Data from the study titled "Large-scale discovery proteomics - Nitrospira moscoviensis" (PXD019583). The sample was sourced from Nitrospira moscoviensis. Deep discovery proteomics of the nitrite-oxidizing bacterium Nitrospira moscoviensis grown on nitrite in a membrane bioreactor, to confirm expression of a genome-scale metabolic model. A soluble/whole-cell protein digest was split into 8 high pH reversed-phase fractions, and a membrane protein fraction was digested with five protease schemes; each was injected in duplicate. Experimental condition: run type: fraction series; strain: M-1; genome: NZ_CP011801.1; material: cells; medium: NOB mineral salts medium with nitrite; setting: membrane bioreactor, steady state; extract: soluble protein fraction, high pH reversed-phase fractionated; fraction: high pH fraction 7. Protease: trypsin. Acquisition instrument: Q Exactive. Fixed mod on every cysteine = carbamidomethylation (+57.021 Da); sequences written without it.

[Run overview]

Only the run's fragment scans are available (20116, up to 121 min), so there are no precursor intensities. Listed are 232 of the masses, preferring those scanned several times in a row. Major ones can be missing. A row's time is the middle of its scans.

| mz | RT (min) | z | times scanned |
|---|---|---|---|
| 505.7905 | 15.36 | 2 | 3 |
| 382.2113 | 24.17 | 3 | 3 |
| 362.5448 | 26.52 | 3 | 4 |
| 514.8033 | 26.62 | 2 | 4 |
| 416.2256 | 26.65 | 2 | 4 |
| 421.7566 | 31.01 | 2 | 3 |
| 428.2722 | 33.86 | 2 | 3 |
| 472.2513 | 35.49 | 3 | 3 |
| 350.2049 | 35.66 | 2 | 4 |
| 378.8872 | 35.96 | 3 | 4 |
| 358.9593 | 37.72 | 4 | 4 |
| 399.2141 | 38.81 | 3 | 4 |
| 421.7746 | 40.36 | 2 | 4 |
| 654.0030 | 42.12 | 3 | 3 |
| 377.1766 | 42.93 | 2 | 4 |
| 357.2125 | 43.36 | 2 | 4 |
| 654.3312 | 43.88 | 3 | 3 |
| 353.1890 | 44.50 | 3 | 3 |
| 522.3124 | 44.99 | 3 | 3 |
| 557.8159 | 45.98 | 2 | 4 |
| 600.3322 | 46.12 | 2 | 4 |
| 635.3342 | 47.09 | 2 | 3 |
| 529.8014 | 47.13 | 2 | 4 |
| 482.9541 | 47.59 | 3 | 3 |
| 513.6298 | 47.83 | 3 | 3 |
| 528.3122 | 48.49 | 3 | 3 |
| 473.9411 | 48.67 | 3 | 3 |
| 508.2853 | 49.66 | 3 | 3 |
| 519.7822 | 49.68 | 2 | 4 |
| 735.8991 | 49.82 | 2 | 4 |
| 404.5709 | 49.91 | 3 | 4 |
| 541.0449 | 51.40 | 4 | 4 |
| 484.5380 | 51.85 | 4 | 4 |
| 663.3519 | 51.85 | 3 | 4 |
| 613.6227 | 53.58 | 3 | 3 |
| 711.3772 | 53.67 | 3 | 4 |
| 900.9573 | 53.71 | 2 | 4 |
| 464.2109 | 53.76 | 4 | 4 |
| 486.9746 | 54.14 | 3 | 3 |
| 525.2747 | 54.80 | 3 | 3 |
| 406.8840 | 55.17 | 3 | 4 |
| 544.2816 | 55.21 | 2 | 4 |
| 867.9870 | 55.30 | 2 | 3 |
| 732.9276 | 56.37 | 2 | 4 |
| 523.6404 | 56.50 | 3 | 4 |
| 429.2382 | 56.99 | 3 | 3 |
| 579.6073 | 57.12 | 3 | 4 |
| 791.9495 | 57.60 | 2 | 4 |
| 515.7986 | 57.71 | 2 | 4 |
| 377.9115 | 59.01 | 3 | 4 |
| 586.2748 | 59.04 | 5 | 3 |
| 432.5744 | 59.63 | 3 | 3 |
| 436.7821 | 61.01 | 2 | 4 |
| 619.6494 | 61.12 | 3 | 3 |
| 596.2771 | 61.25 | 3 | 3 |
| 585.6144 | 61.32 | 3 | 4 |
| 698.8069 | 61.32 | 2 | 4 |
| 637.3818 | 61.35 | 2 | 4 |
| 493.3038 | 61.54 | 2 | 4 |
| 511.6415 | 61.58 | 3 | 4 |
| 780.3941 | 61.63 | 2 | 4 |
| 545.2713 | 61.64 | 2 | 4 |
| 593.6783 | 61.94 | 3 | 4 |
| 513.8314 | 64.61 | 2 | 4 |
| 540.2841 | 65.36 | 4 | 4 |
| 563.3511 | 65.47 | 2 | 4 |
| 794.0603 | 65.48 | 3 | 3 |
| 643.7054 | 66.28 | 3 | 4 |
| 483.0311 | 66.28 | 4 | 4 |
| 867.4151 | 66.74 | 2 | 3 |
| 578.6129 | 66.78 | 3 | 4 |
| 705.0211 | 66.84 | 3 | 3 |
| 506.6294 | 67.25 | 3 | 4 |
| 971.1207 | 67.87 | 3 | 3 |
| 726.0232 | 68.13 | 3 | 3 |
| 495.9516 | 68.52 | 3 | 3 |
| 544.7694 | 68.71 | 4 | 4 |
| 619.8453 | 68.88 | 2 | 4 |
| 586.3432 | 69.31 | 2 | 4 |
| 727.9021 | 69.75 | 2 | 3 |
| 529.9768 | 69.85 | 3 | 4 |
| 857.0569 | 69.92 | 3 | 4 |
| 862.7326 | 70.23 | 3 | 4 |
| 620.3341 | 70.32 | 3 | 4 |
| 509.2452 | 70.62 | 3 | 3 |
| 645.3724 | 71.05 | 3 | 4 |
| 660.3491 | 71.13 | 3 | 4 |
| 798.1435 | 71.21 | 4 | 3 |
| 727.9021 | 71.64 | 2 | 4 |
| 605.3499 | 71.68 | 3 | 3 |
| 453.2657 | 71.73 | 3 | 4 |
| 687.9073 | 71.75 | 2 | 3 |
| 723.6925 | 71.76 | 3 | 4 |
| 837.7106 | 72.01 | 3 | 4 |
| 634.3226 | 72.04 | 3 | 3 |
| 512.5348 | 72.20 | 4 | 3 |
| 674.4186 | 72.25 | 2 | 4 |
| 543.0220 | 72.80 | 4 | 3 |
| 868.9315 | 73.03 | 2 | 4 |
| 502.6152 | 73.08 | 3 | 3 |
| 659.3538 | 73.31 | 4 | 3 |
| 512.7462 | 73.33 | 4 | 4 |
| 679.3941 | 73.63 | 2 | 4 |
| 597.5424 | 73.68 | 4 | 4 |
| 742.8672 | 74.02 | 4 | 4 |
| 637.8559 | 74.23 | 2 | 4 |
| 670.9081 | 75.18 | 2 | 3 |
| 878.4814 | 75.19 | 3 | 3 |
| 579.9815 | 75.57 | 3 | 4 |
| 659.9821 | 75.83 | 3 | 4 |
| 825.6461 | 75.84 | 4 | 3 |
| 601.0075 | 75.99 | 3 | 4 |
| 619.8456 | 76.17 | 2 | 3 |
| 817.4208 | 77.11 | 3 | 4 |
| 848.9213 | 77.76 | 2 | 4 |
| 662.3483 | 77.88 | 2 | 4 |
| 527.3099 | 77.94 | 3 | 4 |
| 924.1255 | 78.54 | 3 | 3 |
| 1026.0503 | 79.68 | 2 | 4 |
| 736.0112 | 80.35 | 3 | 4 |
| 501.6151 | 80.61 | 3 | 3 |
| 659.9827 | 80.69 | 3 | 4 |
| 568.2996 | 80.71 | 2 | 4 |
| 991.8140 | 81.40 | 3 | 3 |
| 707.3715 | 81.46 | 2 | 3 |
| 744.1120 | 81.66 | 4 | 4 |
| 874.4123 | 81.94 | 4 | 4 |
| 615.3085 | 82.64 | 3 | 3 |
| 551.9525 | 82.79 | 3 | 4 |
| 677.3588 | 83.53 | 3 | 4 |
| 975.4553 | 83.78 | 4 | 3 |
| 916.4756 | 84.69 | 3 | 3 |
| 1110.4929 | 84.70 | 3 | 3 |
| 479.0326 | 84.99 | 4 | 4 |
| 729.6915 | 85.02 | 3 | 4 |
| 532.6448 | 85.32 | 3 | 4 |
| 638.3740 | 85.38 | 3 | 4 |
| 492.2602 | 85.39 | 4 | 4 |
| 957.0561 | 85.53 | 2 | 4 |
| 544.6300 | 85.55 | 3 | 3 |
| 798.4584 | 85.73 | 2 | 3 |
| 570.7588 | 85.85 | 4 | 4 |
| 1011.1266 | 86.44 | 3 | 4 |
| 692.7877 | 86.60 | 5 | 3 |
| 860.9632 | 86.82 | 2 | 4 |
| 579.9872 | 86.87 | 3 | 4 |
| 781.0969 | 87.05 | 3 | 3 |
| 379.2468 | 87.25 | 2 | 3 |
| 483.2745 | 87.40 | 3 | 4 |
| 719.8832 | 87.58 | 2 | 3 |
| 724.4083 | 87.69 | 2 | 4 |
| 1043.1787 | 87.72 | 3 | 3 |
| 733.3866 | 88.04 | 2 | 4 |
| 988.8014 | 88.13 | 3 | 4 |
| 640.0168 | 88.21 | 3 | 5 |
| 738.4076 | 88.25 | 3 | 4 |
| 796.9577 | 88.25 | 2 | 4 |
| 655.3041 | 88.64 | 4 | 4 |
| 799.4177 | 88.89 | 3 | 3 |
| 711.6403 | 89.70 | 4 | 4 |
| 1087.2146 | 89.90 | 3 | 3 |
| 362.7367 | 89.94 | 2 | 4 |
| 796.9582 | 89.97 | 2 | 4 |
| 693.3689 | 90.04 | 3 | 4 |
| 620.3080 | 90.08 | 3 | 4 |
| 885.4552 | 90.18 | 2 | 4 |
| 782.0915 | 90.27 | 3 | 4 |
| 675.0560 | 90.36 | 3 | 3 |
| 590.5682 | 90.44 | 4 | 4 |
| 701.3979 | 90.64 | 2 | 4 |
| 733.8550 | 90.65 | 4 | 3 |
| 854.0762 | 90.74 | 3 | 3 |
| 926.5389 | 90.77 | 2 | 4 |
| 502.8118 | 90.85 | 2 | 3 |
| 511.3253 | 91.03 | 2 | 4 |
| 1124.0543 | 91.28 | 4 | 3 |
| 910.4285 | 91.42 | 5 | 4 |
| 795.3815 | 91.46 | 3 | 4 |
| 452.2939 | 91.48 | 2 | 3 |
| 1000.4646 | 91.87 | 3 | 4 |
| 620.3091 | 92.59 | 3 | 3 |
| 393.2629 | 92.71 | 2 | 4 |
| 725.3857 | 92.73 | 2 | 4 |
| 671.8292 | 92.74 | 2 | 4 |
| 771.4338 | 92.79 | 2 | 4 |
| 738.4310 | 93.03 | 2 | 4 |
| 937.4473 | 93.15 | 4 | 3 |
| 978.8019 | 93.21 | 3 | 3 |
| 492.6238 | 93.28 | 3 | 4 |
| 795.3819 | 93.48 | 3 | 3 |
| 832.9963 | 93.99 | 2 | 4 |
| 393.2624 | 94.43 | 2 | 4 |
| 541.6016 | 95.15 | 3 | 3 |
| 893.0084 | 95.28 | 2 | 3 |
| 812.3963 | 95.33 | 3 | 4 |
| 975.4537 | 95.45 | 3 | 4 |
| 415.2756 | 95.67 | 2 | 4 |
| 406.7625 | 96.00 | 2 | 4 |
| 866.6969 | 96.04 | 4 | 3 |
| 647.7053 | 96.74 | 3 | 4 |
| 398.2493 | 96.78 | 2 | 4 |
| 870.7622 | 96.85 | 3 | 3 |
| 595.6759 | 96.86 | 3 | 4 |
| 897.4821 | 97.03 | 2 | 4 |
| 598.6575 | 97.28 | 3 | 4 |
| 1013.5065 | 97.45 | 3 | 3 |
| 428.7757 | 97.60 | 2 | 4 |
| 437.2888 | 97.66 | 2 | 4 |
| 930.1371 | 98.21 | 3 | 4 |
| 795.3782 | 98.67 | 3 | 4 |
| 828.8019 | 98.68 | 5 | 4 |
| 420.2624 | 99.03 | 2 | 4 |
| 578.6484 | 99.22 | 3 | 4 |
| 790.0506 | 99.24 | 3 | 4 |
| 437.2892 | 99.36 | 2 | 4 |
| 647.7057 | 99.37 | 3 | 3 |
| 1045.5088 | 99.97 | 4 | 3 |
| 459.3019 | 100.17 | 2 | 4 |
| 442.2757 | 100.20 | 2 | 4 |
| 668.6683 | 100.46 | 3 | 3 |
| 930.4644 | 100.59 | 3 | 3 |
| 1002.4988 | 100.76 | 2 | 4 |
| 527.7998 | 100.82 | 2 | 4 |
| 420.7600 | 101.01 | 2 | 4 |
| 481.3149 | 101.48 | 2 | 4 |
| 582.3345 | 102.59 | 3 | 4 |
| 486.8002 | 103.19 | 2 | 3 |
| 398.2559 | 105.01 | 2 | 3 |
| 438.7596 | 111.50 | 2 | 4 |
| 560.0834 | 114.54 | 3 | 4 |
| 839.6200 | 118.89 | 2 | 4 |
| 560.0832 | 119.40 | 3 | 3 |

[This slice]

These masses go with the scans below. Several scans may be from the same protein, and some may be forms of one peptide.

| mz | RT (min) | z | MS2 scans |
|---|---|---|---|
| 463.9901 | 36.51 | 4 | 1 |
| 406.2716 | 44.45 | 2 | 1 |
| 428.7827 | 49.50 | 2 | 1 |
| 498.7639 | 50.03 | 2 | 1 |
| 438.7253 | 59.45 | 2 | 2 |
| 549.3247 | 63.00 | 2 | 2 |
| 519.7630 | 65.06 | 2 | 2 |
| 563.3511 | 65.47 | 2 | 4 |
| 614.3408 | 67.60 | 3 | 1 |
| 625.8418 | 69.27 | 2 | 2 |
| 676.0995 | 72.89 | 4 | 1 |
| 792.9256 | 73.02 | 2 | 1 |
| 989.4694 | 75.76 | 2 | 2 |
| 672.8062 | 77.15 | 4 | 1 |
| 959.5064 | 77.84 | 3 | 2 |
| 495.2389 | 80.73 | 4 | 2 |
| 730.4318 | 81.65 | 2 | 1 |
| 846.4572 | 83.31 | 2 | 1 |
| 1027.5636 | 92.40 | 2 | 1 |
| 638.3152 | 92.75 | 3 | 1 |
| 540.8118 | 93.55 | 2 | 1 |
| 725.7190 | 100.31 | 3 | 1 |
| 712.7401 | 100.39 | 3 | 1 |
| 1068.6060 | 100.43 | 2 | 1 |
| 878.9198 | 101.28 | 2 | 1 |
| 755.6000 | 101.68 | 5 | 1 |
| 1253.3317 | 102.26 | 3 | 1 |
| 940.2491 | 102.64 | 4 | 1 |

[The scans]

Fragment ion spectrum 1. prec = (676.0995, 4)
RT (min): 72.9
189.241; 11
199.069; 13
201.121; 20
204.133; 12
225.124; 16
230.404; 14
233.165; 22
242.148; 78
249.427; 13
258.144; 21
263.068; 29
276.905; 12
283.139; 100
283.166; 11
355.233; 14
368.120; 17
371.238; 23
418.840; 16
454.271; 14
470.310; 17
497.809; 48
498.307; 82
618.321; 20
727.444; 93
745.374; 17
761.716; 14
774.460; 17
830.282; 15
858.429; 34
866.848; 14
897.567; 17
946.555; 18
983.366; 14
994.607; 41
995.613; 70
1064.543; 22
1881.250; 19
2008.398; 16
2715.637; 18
Fragment matches:
m/z 371.238: y3+
m/z 774.460: y7+
m/z 946.555: y9+
m/z 618.321: y12++
m/z 201.121: b2+
m/z 258.144: b3+
ID: TVGIVGEHLTGAEMAAAM(ox)TAAFGKPVR (toss-up); TVGIVGEHLTGAEM(ox)AAAMTAAFGKPVR (long shot)
Source protein: NmrA-like family domain-containing protein 1 (NMRAL, A0A0K2GHQ7), if the peptide is right

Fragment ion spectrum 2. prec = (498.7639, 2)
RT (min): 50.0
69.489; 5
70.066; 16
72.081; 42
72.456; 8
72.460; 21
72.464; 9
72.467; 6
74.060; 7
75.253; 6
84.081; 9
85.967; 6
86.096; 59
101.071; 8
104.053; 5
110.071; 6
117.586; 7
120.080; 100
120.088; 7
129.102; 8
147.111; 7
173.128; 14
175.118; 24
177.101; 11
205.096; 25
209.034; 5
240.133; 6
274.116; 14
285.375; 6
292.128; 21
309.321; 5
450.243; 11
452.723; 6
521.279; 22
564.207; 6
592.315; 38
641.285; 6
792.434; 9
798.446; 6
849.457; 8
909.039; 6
Fragment matches:
m/z 175.118: y1+
m/z 450.243: y3+
m/z 521.279: y4+
m/z 592.315: y5+
m/z 792.434: y7+
m/z 849.457: y8+
m/z 205.096: b2+
m/z 292.128: b3+
m/z 274.116: b3-H2O+
m/z 177.101: a2+
m/z 86.096: imm(L/I)
m/z 101.071: imm(Q)
m/z 120.080: imm(F)
ID: FGSLAAFQR (near certain)
Source protein: Putative thiol oxidoreductase, DsbA family, FrnE subfamily (NITMOv2_0012, A0A0K2G672)

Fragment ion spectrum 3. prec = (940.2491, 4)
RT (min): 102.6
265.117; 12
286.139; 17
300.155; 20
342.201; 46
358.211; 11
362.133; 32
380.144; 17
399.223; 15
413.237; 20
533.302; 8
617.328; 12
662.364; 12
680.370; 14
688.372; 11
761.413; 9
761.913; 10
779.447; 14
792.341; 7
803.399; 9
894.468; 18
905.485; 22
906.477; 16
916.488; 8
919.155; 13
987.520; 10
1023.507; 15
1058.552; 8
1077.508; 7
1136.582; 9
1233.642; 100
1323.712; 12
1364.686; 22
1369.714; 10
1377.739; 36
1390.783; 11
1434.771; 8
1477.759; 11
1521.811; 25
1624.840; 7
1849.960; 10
Fragment matches:
m/z 533.302: y5+
m/z 680.370: y6+
m/z 779.447: y7+
m/z 894.468: y8+
m/z 1023.507: y9+
m/z 1136.582: y10+
m/z 1233.642: y11+
m/z 617.328: y11++
m/z 1364.686: y12+
m/z 1477.759: y13+
m/z 1624.840: y14+
m/z 1849.960: y16+
m/z 1377.739: y24++
m/z 342.201: b3+
m/z 413.237: b4+
m/z 662.364: y6-H2O+
m/z 916.488: y16-H2O++
m/z 265.117: int. TY
m/z 286.139: int. DAV
m/z 300.155: int. LDA
m/z 358.211: int. PFL
m/z 362.133: int. DTY-H2O
m/z 380.144: int. DTY
m/z 399.223: int. LDAV
ID: LLDAVDTYIPTPQRPIDKPFLMPIEDVFTISGR (very likely)
Source protein: Elongation factor Tu (tufB, A0A0K2G9S8)

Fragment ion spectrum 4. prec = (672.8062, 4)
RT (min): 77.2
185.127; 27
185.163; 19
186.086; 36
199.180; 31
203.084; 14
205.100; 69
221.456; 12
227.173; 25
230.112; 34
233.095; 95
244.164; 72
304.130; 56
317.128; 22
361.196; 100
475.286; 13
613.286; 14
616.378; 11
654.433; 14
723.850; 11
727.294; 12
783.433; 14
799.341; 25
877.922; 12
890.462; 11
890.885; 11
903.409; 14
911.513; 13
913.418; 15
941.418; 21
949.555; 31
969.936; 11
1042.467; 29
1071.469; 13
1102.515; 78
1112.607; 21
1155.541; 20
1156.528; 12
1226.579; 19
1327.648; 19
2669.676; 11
Fragment matches:
m/z 361.196: y2+
m/z 613.286: y4+
m/z 205.100: y4+++
m/z 799.341: y6+
m/z 941.418: y8+
m/z 1042.467: y9+
m/z 1155.541: y10+
m/z 1226.579: y11+
m/z 1327.648: y12+
m/z 233.095: b2+
m/z 304.130: b3+
m/z 723.850: y13-H2O++
m/z 969.936: y18-NH3++
m/z 185.127: int. AL
m/z 186.086: int. GQ
m/z 203.084: int. MA
m/z 317.128: int. MGQ
ID: TMALMGQMAMTGHTAITAAGEHDWR (very likely)
Source protein: Gamma-glutamyl phosphate reductase (proA, A0A0K2GAX5)

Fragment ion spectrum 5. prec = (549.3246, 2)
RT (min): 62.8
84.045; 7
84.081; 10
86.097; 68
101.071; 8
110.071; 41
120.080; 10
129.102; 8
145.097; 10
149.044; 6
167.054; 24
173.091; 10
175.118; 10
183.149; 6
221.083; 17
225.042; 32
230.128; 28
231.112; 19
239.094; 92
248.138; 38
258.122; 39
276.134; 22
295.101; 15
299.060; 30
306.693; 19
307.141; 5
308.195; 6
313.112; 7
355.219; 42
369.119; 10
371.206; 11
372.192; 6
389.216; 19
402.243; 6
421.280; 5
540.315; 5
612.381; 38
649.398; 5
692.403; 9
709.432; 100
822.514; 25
Fragment matches:
m/z 175.118: y1+
m/z 402.243: y3+
m/z 612.381: y5+
m/z 306.693: y5++
m/z 709.432: y6+
m/z 355.219: y6++
m/z 822.514: y7+
m/z 276.134: b2+
m/z 389.216: b3+
m/z 692.403: y6-NH3+
m/z 258.122: b2-H2O+
m/z 371.206: b3-H2O+
m/z 372.192: b3-NH3+
m/z 101.071: a1+
m/z 248.138: a2+
m/z 540.315: p-H2O++
m/z 308.195: int. LPP
m/z 421.280: int. LPPL
m/z 84.045: imm(Q-NH3)
m/z 86.097: imm(L/I)
m/z 120.080: imm(F)
ID: QFLPPLINR (near certain)
Source protein: Gamma-glutamyl phosphate reductase (proA, A0A0K2GAX5)

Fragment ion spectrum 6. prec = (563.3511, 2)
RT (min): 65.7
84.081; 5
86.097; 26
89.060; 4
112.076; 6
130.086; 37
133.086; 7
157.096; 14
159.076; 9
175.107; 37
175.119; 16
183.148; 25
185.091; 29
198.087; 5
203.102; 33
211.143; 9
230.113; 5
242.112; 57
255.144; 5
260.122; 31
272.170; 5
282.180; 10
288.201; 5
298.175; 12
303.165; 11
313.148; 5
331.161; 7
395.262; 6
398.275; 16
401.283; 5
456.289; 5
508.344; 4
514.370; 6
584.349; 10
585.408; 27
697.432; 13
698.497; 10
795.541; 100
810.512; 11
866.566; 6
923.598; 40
Fragment matches:
m/z 175.119: y1+
m/z 288.201: y2+
m/z 401.283: y3+
m/z 514.370: y4+
m/z 585.408: y5+
m/z 698.497: y6+
m/z 795.541: y7+
m/z 398.275: y7++
m/z 866.566: y8+
m/z 923.598: y9+
m/z 203.102: b2+
m/z 260.122: b3+
m/z 331.161: b4+
m/z 185.091: b2-H2O+
m/z 242.112: b3-H2O+
m/z 313.148: b4-H2O+
m/z 175.107: a2+
m/z 303.165: a4+
m/z 159.076: int. TG
m/z 183.148: int. PI-CO
m/z 211.143: int. PI
m/z 230.113: int. TGA
m/z 282.180: int. API
m/z 395.262: int. PIAL
m/z 508.344: int. PIALL
m/z 86.097: imm(L/I)
ID: TTGAPIALLIR (near certain)
Source protein: Chorismate synthase (aroC, A0A0K2GA01)

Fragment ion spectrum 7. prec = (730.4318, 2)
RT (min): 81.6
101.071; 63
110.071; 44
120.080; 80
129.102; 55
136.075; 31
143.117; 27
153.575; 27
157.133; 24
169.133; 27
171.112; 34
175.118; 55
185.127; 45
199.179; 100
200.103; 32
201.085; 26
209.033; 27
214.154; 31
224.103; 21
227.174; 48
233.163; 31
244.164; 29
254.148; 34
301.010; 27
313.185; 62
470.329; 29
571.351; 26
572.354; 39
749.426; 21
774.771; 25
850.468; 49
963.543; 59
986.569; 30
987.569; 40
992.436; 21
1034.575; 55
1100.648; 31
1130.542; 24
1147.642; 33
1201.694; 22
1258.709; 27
Fragment matches:
m/z 175.118: y1+
m/z 749.426: y6+
m/z 850.468: y7+
m/z 185.127: b2+
m/z 313.185: b3+
m/z 1258.709: y11-NH3+
m/z 157.133: a2+
m/z 101.071: imm(Q)
m/z 136.075: imm(Y)
ID: LAQLALTQLYGIR (very likely)
Source protein: 4-hydroxythreonine-4-phosphate dehydrogenase (pdxA, A0A0K2G7I5)

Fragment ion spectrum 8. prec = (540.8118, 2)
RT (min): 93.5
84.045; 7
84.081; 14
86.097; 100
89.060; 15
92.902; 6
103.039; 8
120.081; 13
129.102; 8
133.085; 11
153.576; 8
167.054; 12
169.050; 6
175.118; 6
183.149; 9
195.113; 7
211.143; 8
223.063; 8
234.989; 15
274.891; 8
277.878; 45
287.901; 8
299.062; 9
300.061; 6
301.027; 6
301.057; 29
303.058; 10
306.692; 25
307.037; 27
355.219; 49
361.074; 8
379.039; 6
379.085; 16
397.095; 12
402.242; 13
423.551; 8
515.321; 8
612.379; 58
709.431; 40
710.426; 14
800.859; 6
Against scan 5, this peptide measures about 17.03 Da lighter. Recurring here: that scan's y1+, y3+, y5+, y5++, y6+ and y6++.
Fragment matches:
m/z 175.118: y1+
m/z 402.242: y3+
m/z 515.321: y4+
m/z 612.379: y5+
m/z 306.692: y5++
m/z 709.431: y6+
m/z 355.219: y6++
m/z 84.045: a1+
m/z 183.149: int. LP-CO
m/z 195.113: int. PP
m/z 211.143: int. LP
m/z 86.097: imm(L/I)
m/z 120.081: imm(F)
ID: (pyro)-QFLPPLINR (near certain)
Source protein: Gamma-glutamyl phosphate reductase (proA, A0A0K2GAX5)

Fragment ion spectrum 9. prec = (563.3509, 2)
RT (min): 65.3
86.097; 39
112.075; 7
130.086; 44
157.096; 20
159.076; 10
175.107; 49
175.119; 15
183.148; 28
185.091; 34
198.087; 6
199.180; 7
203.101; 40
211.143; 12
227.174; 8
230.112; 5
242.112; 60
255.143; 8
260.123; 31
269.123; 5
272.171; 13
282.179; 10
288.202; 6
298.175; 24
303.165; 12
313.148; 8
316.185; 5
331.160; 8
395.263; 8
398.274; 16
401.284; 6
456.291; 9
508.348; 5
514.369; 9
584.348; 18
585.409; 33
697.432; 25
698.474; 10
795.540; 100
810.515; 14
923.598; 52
Same precursor as scan 6 and at about the same time. The peaks in common include scan 6's y1+, y2+, y3+, y4+, y5+, y7+, y7++ and y9+.
Fragment matches:
m/z 175.119: y1+
m/z 288.202: y2+
m/z 401.284: y3+
m/z 514.369: y4+
m/z 585.409: y5+
m/z 795.540: y7+
m/z 398.274: y7++
m/z 923.598: y9+
m/z 203.101: b2+
m/z 260.123: b3+
m/z 331.160: b4+
m/z 185.091: b2-H2O+
m/z 242.112: b3-H2O+
m/z 313.148: b4-H2O+
m/z 175.107: a2+
m/z 303.165: a4+
m/z 159.076: int. TG
m/z 183.148: int. PI-CO
m/z 199.180: int. LL-CO
m/z 211.143: int. PI
m/z 227.174: int. LL
m/z 230.112: int. TGA
m/z 282.179: int. API
m/z 395.263: int. PIAL
m/z 508.348: int. PIALL
m/z 86.097: imm(L/I)
ID: TTGAPIALLIR (near certain)
Source protein: Chorismate synthase (aroC, A0A0K2GA01)

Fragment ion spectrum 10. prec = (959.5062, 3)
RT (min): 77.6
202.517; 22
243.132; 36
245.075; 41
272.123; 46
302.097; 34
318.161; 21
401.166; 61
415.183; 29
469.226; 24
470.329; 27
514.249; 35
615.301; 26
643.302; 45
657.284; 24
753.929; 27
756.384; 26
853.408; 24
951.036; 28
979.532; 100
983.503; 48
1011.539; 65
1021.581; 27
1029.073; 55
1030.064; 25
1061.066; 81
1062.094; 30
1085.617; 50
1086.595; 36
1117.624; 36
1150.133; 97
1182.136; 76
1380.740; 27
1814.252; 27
Fragment matches:
m/z 983.503: y8+
m/z 1011.539: y18++
m/z 1061.066: y19++
m/z 1117.624: y20++
m/z 1182.136: y21++
m/z 272.123: b3+
m/z 401.166: b4+
m/z 514.249: b5+
m/z 643.302: b6+
m/z 756.384: b7+
m/z 1029.073: y19-CH4SO++
m/z 1085.617: y20-CH4SO++
m/z 1150.133: y21-CH4SO++
m/z 1380.740: y25-NH3++
m/z 615.301: a6+
m/z 243.132: int. EI
m/z 245.075: int. DE
m/z 302.097: int. GDE
m/z 415.183: int. GDEI
ID: VGDEIEIVGLRPTQSTVVTGVEM(ox)FRK (very likely)
Source protein: Elongation factor Tu (tufB, A0A0K2G9S8)

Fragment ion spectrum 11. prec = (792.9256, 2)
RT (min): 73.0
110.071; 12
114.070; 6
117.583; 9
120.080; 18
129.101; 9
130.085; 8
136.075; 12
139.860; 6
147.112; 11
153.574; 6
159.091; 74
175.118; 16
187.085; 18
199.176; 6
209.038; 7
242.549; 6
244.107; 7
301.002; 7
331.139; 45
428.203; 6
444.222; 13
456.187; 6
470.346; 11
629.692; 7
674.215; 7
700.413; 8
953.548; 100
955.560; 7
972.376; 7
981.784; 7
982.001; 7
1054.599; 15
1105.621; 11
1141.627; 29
Fragment matches:
m/z 175.118: y1+
m/z 700.413: y7+
m/z 953.548: y10+
m/z 1054.599: y11+
m/z 1141.627: y12+
m/z 331.139: b3+
m/z 444.222: b4+
m/z 244.107: int. GW
m/z 159.091: imm(W)
ID: SGWLSTPGVALQAAAR (very likely)
Source protein: Purine catabolism protein PucG (pucG, A0A0K2G960)

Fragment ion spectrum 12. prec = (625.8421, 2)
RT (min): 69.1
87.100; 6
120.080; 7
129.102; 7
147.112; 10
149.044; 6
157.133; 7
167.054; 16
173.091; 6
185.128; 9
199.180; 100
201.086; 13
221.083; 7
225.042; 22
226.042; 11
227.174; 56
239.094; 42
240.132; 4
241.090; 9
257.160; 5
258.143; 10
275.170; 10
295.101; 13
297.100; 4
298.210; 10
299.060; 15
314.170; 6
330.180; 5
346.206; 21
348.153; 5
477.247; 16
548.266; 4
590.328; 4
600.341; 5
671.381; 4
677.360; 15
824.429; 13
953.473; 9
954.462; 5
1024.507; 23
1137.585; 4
Fragment matches:
m/z 147.112: y1+
m/z 275.170: y2+
m/z 346.206: y3+
m/z 477.247: y4+
m/z 590.328: y5+
m/z 677.360: y6+
m/z 824.429: y7+
m/z 953.473: y8+
m/z 1024.507: y9+
m/z 1137.585: y10+
m/z 227.174: b2+
m/z 298.210: b3+
m/z 129.102: y1-H2O+
m/z 257.160: y2-H2O+
m/z 258.143: y2-NH3+
m/z 330.180: y6-H2O++
m/z 199.180: a2+
m/z 157.133: int. LA-CO
m/z 173.091: int. AE-CO
m/z 185.128: int. LA
m/z 201.086: int. AE
m/z 314.170: int. LAE
m/z 348.153: int. AEF
m/z 120.080: imm(F)
ID: ILAEFSLMAQK (near certain)
Source protein: Transcriptional regulatory protein LiaR (liaR, A0A0K2G7I0)

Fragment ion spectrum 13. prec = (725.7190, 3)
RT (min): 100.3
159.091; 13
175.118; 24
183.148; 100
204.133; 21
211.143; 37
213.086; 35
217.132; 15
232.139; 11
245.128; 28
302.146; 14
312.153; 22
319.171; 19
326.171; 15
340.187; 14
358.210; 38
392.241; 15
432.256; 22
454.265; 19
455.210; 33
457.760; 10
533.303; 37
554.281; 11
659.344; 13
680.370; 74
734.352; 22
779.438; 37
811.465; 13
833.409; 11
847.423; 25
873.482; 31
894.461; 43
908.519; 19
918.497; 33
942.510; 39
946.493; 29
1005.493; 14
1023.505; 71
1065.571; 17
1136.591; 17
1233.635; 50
Compared with scan 3, this peptide measures about 1582.83 Da lighter. The peaks in common include that scan's y5+, y6+, y7+, y8+, y9+, y10+ and y11+.
Fragment matches:
m/z 175.118: y1+
m/z 232.139: y2+
m/z 319.171: y3+
m/z 432.256: y4+
m/z 533.303: y5+
m/z 680.370: y6+
m/z 779.438: y7+
m/z 894.461: y8+
m/z 1023.505: y9+
m/z 1136.591: y10+
m/z 1233.635: y11+
m/z 211.143: b2+
m/z 326.171: b3+
m/z 454.265: b4+
m/z 811.465: b7+
m/z 942.510: b8+
m/z 302.146: y3-NH3+
m/z 1005.493: y9-H2O+
m/z 183.148: a2+
m/z 217.132: int. PF-CO
m/z 245.128: int. PF
m/z 340.187: int. PIE
m/z 358.210: int. PFL
m/z 455.210: int. PIED
m/z 554.281: int. PIEDV
ID: PIDKPFLMPIEDVFTISGR (near certain)
Source protein: Elongation factor Tu (tufB, A0A0K2G9S8)

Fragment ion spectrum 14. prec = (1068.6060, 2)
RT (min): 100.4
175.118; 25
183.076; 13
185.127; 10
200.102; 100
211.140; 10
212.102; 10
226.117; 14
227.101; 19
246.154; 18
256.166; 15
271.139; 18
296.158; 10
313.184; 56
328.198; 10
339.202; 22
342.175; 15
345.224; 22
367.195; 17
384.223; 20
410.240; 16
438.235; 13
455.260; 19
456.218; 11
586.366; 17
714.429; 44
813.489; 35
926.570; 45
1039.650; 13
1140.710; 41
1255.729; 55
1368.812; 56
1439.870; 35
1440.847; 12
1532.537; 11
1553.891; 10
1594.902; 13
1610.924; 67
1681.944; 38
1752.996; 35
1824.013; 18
Fragment matches:
m/z 175.118: y1+
m/z 246.154: y2+
m/z 345.224: y3+
m/z 586.366: y5+
m/z 714.429: y6+
m/z 813.489: y7+
m/z 926.570: y8+
m/z 1039.650: y9+
m/z 1140.710: y10+
m/z 1255.729: y11+
m/z 1368.812: y12+
m/z 1439.870: y13+
m/z 1553.891: y14+
m/z 1610.924: y15+
m/z 1681.944: y16+
m/z 1752.996: y17+
m/z 1824.013: y18+
m/z 200.102: b2+
m/z 313.184: b3+
m/z 384.223: b4+
m/z 455.260: b5+
m/z 328.198: y3-NH3+
m/z 183.076: b2-NH3+
m/z 296.158: b3-NH3+
m/z 367.195: b4-NH3+
m/z 438.235: b5-NH3+
m/z 185.127: int. LA
m/z 256.166: int. LAA
m/z 271.139: int. AAAG
ID: AQLAAAGNALDTLLVQQIVAR (near certain)
Source protein: Gamma-glutamyl phosphate reductase (proA, A0A0K2GAX5)

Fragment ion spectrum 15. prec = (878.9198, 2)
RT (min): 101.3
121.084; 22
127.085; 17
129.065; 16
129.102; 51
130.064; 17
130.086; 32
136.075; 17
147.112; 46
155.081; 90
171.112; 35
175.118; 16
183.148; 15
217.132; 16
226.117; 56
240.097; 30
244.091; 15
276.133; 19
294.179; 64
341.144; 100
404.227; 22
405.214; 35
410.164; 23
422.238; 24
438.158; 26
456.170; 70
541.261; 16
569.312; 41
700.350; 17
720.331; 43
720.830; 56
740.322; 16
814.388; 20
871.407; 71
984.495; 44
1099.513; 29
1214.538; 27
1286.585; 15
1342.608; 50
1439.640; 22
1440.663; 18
Fragment matches:
m/z 147.112: y1+
m/z 294.179: y2+
m/z 422.238: y3+
m/z 569.312: y4+
m/z 700.350: y5+
m/z 814.388: y6+
m/z 871.407: y7+
m/z 984.495: y8+
m/z 1099.513: y9+
m/z 1214.538: y10+
m/z 1342.608: y12+
m/z 1439.640: y13+
m/z 720.331: y13++
m/z 171.112: b2+
m/z 129.102: y1-H2O+
m/z 130.086: y1-NH3+
m/z 404.227: y3-H2O+
m/z 405.214: y3-NH3+
m/z 541.261: y9-H2O++
m/z 127.085: int. PG-CO
m/z 129.065: int. GA
m/z 155.081: int. PG
m/z 226.117: int. PGA
m/z 244.091: int. GAD
m/z 276.133: int. FQ
m/z 341.144: int. PGAD
m/z 456.170: int. PGADD
m/z 720.830: y13++ isotope
ID: LGFPGADDLGNMFQFK (near certain)
Source protein: NmrA-like family domain-containing protein 1 (NMRAL, A0A0K2GHQ7)

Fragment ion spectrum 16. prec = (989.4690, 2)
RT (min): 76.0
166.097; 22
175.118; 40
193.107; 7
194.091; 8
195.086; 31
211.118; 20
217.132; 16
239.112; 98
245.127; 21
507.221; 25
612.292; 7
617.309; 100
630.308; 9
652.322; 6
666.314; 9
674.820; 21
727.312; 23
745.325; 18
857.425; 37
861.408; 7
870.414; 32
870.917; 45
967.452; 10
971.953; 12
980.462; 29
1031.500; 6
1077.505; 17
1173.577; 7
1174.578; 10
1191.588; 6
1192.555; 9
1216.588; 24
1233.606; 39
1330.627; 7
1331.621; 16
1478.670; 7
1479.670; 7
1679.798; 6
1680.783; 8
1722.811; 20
Fragment matches:
m/z 175.118: y1+
m/z 857.425: y6+
m/z 1233.606: y9+
m/z 617.309: y9++
m/z 674.820: y10++
m/z 870.414: y13++
m/z 239.112: b2+
m/z 745.325: b6+
m/z 1216.588: y9-NH3+
m/z 1331.621: y10-NH3+
m/z 666.314: y10-NH3++
m/z 1478.670: y11-NH3+
m/z 1722.811: y13-NH3+
m/z 612.292: b5-H2O+
m/z 727.312: b6-H2O+
m/z 211.118: a2+
m/z 980.462: p-H2O++
m/z 217.132: int. PF-CO
m/z 245.127: int. PF
m/z 507.221: int. PFFN(deam)
m/z 870.917: y13++ isotope
m/z 1479.670: y11-NH3+ isotope
ID: HTPFFN(deam)GYRPQFYFR (very likely)
Source protein: Elongation factor Tu (tufB, A0A0K2G9S8)

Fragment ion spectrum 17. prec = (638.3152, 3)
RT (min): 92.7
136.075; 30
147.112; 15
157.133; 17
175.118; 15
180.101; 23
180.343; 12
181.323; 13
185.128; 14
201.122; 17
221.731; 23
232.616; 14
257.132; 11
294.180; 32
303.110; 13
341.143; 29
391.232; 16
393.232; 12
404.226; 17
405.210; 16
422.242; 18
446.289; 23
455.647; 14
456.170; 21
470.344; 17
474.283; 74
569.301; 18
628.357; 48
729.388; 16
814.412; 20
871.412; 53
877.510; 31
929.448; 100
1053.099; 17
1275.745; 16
Relative to scan 15, this peptide measures about 156.10 Da heavier. Recurring here: scan 15's y1+, y2+, y3+, y4+ and y7+.
Fragment matches:
m/z 147.112: y1+
m/z 294.180: y2+
m/z 422.242: y3+
m/z 569.301: y4+
m/z 871.412: y7+
m/z 474.283: b4+
m/z 628.357: b6+
m/z 814.412: b8+
m/z 929.448: b9+
m/z 404.226: y3-H2O+
m/z 405.210: y3-NH3+
m/z 446.289: a4+
m/z 303.110: int. GNM
m/z 341.143: int. PGAD
m/z 456.170: int. PGADD
ID: RLGFPGADDLGNMFQFK (near certain)
Source protein: NmrA-like family domain-containing protein 1 (NMRAL, A0A0K2GHQ7)

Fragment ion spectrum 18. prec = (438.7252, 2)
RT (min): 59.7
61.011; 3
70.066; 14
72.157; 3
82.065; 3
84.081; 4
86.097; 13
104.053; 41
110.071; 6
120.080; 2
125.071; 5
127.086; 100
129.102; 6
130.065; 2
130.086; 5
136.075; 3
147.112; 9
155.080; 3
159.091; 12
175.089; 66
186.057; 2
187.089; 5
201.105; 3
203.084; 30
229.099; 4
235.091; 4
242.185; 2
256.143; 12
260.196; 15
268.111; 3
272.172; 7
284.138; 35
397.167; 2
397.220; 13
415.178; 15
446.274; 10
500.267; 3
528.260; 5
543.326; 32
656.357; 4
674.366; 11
Fragment matches:
m/z 147.112: y1+
m/z 260.196: y2+
m/z 446.274: y3+
m/z 543.326: y4+
m/z 674.366: y5+
m/z 203.084: b2+
m/z 129.102: y1-H2O+
m/z 130.086: y1-NH3+
m/z 242.185: y2-H2O+
m/z 175.089: a2+
m/z 201.105: int. MP-CO
m/z 229.099: int. MP
m/z 256.143: int. PW-CO
m/z 284.138: int. PW
m/z 397.220: int. PWL
m/z 415.178: int. MPW
m/z 528.260: int. MPWL
m/z 70.066: imm(P)
m/z 84.081: imm(K-NH3)
m/z 86.097: imm(L/I)
m/z 104.053: imm(M)
m/z 159.091: imm(W)
ID: AMMPWLK (near certain)
Source protein: Ketol-acid reductoisomerase (NADP(+)) (ilvC, A0A0K2G8M2)

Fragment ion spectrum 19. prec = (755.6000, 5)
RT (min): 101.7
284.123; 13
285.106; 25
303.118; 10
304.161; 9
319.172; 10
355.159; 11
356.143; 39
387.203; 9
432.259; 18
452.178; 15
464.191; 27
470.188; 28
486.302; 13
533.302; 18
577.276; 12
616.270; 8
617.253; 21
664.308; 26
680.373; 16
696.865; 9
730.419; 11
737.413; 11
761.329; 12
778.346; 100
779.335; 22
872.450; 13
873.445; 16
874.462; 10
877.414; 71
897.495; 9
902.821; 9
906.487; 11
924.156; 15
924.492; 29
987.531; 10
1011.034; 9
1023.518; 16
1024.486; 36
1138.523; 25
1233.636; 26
Against scan 3, the neutral mass is about 16.00 Da heavier. Recurring here: scan 3's y5+, y6+, y9+ and y11+.
Fragment matches:
m/z 319.172: y3+
m/z 432.259: y4+
m/z 533.302: y5+
m/z 680.373: y6+
m/z 1023.518: y9+
m/z 1233.636: y11+
m/z 924.156: y24+++
m/z 897.495: b16++
m/z 924.492: y16-H2O++
m/z 873.445: b8-H2O+
ID: LLDAVDTYIPTPQRPIDKPFLM(ox)PIEDVFTISGR (very likely)
Source protein: Elongation factor Tu (tufB, A0A0K2G9S8)

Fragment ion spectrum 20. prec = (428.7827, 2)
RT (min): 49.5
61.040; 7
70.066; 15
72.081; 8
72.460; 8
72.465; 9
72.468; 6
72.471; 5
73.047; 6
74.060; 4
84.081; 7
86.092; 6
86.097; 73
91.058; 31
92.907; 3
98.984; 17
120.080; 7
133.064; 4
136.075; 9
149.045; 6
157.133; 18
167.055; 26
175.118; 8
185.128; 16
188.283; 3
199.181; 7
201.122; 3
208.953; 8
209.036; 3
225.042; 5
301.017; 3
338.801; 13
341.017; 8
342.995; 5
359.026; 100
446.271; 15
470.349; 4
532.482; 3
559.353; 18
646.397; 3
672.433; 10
Fragment matches:
m/z 175.118: y1+
m/z 446.271: y4+
m/z 559.353: y5+
m/z 672.433: y6+
m/z 185.128: b2+
m/z 157.133: a2+
m/z 86.097: imm(L/I)
ID: ALILASIR (near certain)
Source protein: Protein NO VEIN C-terminal domain-containing protein (NITMOv2_2043, A0A0K2GBY8)

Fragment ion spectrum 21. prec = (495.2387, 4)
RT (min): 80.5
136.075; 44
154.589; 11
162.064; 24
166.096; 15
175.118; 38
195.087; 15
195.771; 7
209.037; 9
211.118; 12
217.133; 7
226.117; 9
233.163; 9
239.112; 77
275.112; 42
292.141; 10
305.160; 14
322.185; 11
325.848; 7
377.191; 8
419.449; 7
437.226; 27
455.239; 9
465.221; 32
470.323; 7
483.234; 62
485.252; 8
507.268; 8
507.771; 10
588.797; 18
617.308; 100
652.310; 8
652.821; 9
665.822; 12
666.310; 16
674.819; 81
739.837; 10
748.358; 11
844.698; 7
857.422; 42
Same neutral mass as scan 16, in a different charge state, but 5 min later. Shared peaks include scan 16's b2+, y1+, y6+, y9++ and y10++.
Fragment matches:
m/z 175.118: y1+
m/z 322.185: y2+
m/z 485.252: y3+
m/z 857.422: y6+
m/z 507.268: y7++
m/z 588.797: y8++
m/z 617.308: y9++
m/z 674.819: y10++
m/z 748.358: y11++
m/z 239.112: b2+
m/z 483.234: b4+
m/z 305.160: y2-NH3+
m/z 666.310: y10-NH3++
m/z 739.837: y11-NH3++
m/z 465.221: b4-H2O+
m/z 211.118: a2+
m/z 455.239: a4+
m/z 226.117: int. PQ
m/z 377.191: int. GYR
m/z 136.075: imm(Y)
ID: HTPFFN(deam)GYRPQFYFR (very likely)
Source protein: Elongation factor Tu (tufB, A0A0K2G9S8)

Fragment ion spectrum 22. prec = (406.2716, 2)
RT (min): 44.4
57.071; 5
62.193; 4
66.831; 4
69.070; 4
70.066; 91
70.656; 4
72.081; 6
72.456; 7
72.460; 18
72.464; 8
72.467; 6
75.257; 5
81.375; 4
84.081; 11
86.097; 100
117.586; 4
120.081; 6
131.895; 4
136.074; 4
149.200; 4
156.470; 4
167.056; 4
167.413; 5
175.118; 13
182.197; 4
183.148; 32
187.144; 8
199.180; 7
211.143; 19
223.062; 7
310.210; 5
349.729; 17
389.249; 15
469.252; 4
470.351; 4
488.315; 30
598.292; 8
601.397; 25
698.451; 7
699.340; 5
Fragment matches:
m/z 175.118: y1+
m/z 389.249: y3+
m/z 488.315: y4+
m/z 601.397: y5+
m/z 698.451: y6+
m/z 349.729: y6++
m/z 211.143: b2+
m/z 183.148: a2+
m/z 310.210: int. PLV
m/z 70.066: imm(P)
m/z 72.081: imm(V)
m/z 86.097: imm(L/I)
ID: LPLVLTR (near certain)
Source protein: Protein NO VEIN C-terminal domain-containing protein (NITMOv2_2043, A0A0K2GBY8)

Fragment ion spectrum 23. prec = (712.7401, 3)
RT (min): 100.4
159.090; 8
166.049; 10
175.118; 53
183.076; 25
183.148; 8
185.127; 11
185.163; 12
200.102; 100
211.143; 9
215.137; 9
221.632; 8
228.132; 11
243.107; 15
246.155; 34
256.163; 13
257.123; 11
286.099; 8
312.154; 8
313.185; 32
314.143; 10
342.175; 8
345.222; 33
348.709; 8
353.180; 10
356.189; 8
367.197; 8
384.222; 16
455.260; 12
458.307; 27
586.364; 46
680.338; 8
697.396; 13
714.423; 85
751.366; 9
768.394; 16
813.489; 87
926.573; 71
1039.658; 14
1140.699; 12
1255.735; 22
The same neutral mass as scan 14, at another charge and at about the same time. Recurring here: scan 14's y3+, y5+, y6+, y7+, y8+, y9+, y10+ and y11+.
Fragment matches:
m/z 175.118: y1+
m/z 246.155: y2+
m/z 345.222: y3+
m/z 458.307: y4+
m/z 586.364: y5+
m/z 714.423: y6+
m/z 813.489: y7+
m/z 926.573: y8+
m/z 1039.658: y9+
m/z 1140.699: y10+
m/z 1255.735: y11+
m/z 200.102: b2+
m/z 313.185: b3+
m/z 384.222: b4+
m/z 455.260: b5+
m/z 768.394: b9+
m/z 697.396: y6-NH3+
m/z 183.076: b2-NH3+
m/z 367.197: b4-NH3+
m/z 680.338: b8-NH3+
m/z 751.366: b9-NH3+
m/z 185.127: int. LA
m/z 215.137: int. TL
m/z 228.132: int. VQ
m/z 243.107: int. AGN
m/z 256.163: int. LAA
m/z 257.123: int. QQ
m/z 314.143: int. AAGN
m/z 356.189: int. VQQ
ID: AQLAAAGNALDTLLVQQIVAR (near certain)
Source protein: Gamma-glutamyl phosphate reductase (proA, A0A0K2GAX5)

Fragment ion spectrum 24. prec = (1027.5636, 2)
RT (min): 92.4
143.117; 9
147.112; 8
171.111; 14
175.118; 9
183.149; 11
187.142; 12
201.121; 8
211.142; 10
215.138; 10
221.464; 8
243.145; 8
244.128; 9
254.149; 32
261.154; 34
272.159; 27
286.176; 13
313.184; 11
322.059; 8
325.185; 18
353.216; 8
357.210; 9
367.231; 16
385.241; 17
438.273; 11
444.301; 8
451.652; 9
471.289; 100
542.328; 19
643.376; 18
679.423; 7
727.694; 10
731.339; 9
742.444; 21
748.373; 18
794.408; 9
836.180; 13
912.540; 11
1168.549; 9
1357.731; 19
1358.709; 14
Fragment matches:
m/z 147.112: y1+
m/z 261.154: y2+
m/z 471.289: y4+
m/z 542.328: y5+
m/z 643.376: y6+
m/z 742.444: y7+
m/z 912.540: y9+
m/z 1357.731: y13+
m/z 171.111: b2+
m/z 272.159: b3+
m/z 385.241: b4+
m/z 243.145: y2-H2O+
m/z 244.128: y2-NH3+
m/z 357.210: y3-NH3+
m/z 254.149: b3-H2O+
m/z 367.231: b4-H2O+
m/z 438.273: b5-H2O+
m/z 679.423: b7-H2O+
m/z 143.117: a2+
m/z 183.149: int. PI-CO
m/z 187.142: int. TL-CO
m/z 201.121: int. VT
m/z 211.142: int. PI
m/z 215.138: int. TL
m/z 286.176: int. TLA
m/z 313.184: int. LAQ
m/z 325.185: int. PIN
ID: AVTLAQLGCIDGIVTAPINK (near certain)
Source protein: 4-hydroxythreonine-4-phosphate dehydrogenase (pdxA, A0A0K2G7I5)

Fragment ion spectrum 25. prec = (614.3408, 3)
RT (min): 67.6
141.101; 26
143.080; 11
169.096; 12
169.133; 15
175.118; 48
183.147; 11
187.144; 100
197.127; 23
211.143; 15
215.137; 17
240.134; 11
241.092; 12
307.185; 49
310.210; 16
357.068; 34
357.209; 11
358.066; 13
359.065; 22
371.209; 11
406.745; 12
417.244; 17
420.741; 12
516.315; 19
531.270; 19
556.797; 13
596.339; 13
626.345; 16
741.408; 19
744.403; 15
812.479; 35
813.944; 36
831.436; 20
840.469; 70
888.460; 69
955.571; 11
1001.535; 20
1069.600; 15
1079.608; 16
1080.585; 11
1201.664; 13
Fragment matches:
m/z 175.118: y1+
m/z 417.244: y3+
m/z 516.315: y4+
m/z 307.185: y5++
m/z 744.403: y6+
m/z 831.436: y7+
m/z 888.460: y8+
m/z 1001.535: y9+
m/z 813.944: y14++
m/z 215.137: b2+
m/z 531.270: b4+
m/z 741.408: b6+
m/z 371.209: b6++
m/z 840.469: b7+
m/z 420.741: b7++
m/z 596.339: y5-NH3+
m/z 197.127: b2-H2O+
m/z 1079.608: b10-H2O+
m/z 1080.585: b10-NH3+
m/z 187.144: a2+
m/z 812.479: a7+
m/z 183.147: int. PL-CO
m/z 211.143: int. PL
m/z 310.210: int. PLV
ID: TICRPLVIGSMPVLER (near certain)
Source protein: 4-hydroxythreonine-4-phosphate dehydrogenase (pdxA, A0A0K2G7I5)

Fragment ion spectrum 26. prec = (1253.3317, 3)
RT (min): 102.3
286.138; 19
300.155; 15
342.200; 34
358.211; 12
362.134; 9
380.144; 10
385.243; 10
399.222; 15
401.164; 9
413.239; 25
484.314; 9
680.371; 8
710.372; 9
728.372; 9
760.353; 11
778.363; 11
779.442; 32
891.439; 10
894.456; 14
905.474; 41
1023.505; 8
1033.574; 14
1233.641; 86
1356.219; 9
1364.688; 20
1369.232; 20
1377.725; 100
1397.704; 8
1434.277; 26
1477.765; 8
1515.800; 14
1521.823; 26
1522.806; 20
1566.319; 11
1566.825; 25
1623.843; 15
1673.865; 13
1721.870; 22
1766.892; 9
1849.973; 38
The same neutral mass as scan 3, in a different charge state and at about the same time. Shared peaks include that scan's y7+, y8+, y9+, y11+, y12+, y13+, y16+ and y24++.
Fragment matches:
m/z 680.371: y6+
m/z 779.442: y7+
m/z 894.456: y8+
m/z 1023.505: y9+
m/z 1233.641: y11+
m/z 1364.688: y12+
m/z 1477.765: y13+
m/z 1721.870: y15+
m/z 1849.973: y16+
m/z 1377.725: y24++
m/z 1434.277: y25++
m/z 1515.800: y26++
m/z 1566.319: y27++
m/z 1623.843: y28++
m/z 342.200: b3+
m/z 413.239: b4+
m/z 728.372: b7+
m/z 891.439: b8+
m/z 1369.232: y24-NH3++
m/z 710.372: b7-H2O+
m/z 1566.825: b14-NH3+
m/z 385.243: a4+
m/z 286.138: int. DAV
m/z 300.155: int. LDA
m/z 358.211: int. PFL
m/z 362.134: int. DTY-H2O
m/z 380.144: int. DTY
m/z 399.222: int. LDAV
m/z 401.164: int. DAVD
ID: LLDAVDTYIPTPQRPIDKPFLMPIEDVFTISGR (near certain)
Source protein: Elongation factor Tu (tufB, A0A0K2G9S8)

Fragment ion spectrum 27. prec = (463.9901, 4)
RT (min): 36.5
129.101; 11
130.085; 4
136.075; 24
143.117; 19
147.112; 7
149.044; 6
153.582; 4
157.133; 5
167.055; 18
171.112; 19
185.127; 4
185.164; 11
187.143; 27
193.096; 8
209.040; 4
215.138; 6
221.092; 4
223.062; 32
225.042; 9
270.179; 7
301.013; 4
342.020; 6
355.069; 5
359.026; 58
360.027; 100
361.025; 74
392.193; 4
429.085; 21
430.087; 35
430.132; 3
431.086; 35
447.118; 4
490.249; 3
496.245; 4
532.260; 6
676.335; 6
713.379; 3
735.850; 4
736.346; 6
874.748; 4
Fragment matches:
m/z 147.112: y1+
m/z 392.193: y3+
m/z 713.379: y6+
m/z 735.850: y14++
m/z 171.112: b2+
m/z 270.179: b3+
m/z 129.101: y1-H2O+
m/z 130.085: y1-NH3+
m/z 143.117: a2+
m/z 136.075: imm(Y)
m/z 736.346: y14++ isotope
ID: VAVIGYGSQGHAHALNMK (very likely)
Source protein: Ketol-acid reductoisomerase (NADP(+)) (ilvC, A0A0K2G8M2)

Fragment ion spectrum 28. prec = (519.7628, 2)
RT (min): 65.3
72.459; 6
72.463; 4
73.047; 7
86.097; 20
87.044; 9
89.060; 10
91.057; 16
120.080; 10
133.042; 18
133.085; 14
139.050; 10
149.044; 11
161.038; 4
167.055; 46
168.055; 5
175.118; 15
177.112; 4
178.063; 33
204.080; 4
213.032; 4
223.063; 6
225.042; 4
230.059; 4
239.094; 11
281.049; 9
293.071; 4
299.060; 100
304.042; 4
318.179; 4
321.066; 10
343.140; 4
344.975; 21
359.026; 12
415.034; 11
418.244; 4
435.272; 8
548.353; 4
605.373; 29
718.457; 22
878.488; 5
Fragment matches:
m/z 175.118: y1+
m/z 435.272: y3+
m/z 548.353: y4+
m/z 605.373: y5+
m/z 718.457: y6+
m/z 878.488: y7+
m/z 321.066: b2+
m/z 418.244: y3-NH3+
m/z 133.042: a1+
m/z 293.071: a2+
m/z 318.179: int. GLF
m/z 86.097: imm(L/I)
m/z 120.080: imm(F)
ID: CCLGLFLR (near certain)
Source protein: NmrA-like family domain-containing protein 1 (NMRAL, A0A0K2GHQ7)

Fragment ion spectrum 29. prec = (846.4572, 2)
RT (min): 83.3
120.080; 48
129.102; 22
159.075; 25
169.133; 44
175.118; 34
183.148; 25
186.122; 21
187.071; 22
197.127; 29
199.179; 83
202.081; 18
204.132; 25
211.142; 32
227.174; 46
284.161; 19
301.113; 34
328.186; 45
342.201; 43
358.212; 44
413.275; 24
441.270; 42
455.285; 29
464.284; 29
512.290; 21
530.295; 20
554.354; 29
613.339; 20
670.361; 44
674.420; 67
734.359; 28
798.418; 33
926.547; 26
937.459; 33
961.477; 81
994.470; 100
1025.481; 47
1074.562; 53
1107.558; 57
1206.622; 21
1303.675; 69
Fragment matches:
m/z 175.118: y1+
m/z 734.359: y7+
m/z 1025.481: y9+
m/z 227.174: b2+
m/z 441.270: b4+
m/z 554.354: b5+
m/z 613.339: y6-CH4SO+
m/z 670.361: y7-CH4SO+
m/z 798.418: y8-CH4SO+
m/z 961.477: y9-CH4SO+
m/z 1074.562: y10-CH4SO+
m/z 199.179: a2+
m/z 413.275: a4+
m/z 328.186: int. IVD
m/z 342.201: int. DLI
ID: LIVDLIYQGGIANM(ox)R (very likely)
Source protein: Ketol-acid reductoisomerase (NADP(+)) (ilvC, A0A0K2G8M2)

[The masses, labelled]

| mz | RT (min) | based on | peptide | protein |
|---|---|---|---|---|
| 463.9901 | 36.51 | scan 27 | VAVIGYGSQGHAHALNMK | ilvC |
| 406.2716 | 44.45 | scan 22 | LPLVLTR | Protein NO VEIN C-terminal domain-containing protein (A0A0K2GBY8) |
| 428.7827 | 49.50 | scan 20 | ALILASIR | Protein NO VEIN C-terminal domain-containing protein (A0A0K2GBY8) |
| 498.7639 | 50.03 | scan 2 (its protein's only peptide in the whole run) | FGSLAAFQR | Putative thiol oxidoreductase, DsbA family, FrnE subfamily (A0A0K2G672) (rests on one peptide) |
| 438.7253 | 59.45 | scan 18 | AMMPWLK | ilvC |
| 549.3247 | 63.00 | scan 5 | QFLPPLINR | proA |
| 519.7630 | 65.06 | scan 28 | CCLGLFLR | NMRAL |
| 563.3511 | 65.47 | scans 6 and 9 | TTGAPIALLIR | aroC |
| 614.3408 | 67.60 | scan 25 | TICRPLVIGSMPVLER | pdxA |
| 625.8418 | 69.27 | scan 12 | ILAEFSLMAQK | liaR |
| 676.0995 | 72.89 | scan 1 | TVGIVGEHLTGAEMAAAM(ox)TAAFGKPVR (uncertain) | NMRAL, if the peptide is right |
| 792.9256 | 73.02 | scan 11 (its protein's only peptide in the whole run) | SGWLSTPGVALQAAAR | pucG (rests on one peptide) |
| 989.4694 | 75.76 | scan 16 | HTPFFN(deam)GYRPQFYFR | tufB |
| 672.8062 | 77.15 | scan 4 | TMALMGQMAMTGHTAITAAGEHDWR | proA |
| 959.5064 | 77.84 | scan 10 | VGDEIEIVGLRPTQSTVVTGVEM(ox)FRK | tufB |
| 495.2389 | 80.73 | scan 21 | HTPFFN(deam)GYRPQFYFR | tufB |
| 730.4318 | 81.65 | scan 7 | LAQLALTQLYGIR | pdxA |
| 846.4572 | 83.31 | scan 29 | LIVDLIYQGGIANM(ox)R | ilvC |
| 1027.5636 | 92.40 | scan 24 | AVTLAQLGCIDGIVTAPINK | pdxA |
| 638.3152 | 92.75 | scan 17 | RLGFPGADDLGNMFQFK | NMRAL |
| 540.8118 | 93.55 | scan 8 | (pyro)-QFLPPLINR | proA |
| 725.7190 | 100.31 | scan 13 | PIDKPFLMPIEDVFTISGR | tufB |
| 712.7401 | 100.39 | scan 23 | AQLAAAGNALDTLLVQQIVAR | proA |
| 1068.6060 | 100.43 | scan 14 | AQLAAAGNALDTLLVQQIVAR | proA |
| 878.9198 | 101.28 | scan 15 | LGFPGADDLGNMFQFK | NMRAL |
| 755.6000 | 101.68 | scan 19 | LLDAVDTYIPTPQRPIDKPFLM(ox)PIEDVFTISGR | tufB |
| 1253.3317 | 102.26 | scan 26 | LLDAVDTYIPTPQRPIDKPFLMPIEDVFTISGR | tufB |
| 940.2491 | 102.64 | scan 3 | LLDAVDTYIPTPQRPIDKPFLMPIEDVFTISGR | tufB |

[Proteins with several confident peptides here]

- Scans 3, 10, 13, 16, 19, 21 and 26: 4 peptides of Elongation factor Tu (tufB, A0A0K2G9S8). These scans cover residues 199-231, 246-271 and 327-341 of its 401 residues.
- Scans 4, 5, 8, 14 and 23: 3 peptides of Gamma-glutamyl phosphate reductase (proA, A0A0K2GAX5). These scans cover residues 262-291 and 306-330 of its 454 residues.
- Scans 7, 24 and 25: 3 peptides of 4-hydroxythreonine-4-phosphate dehydrogenase (pdxA, A0A0K2G7I5). These scans cover residues 45-60, 120-139 and 203-215 of its 350 residues.
- Scans 15, 17 and 28: 3 peptides of NmrA-like family domain-containing protein 1 (NMRAL, A0A0K2GHQ7). These scans cover residues 208-215 and 260-276 of its 316 residues. Scan 1 may belong here too.
- Scans 18, 27 and 29: 3 peptides of Ketol-acid reductoisomerase (NADP(+)) (ilvC, A0A0K2G8M2). These scans cover residues 19-36, 232-246 and 321-327 of its 337 residues.
- Scans 20 and 22: 2 peptides of Protein NO VEIN C-terminal domain-containing protein (NITMOv2_2043, A0A0K2GBY8). These scans cover residues 397-403 and 622-629 of its 1088 residues.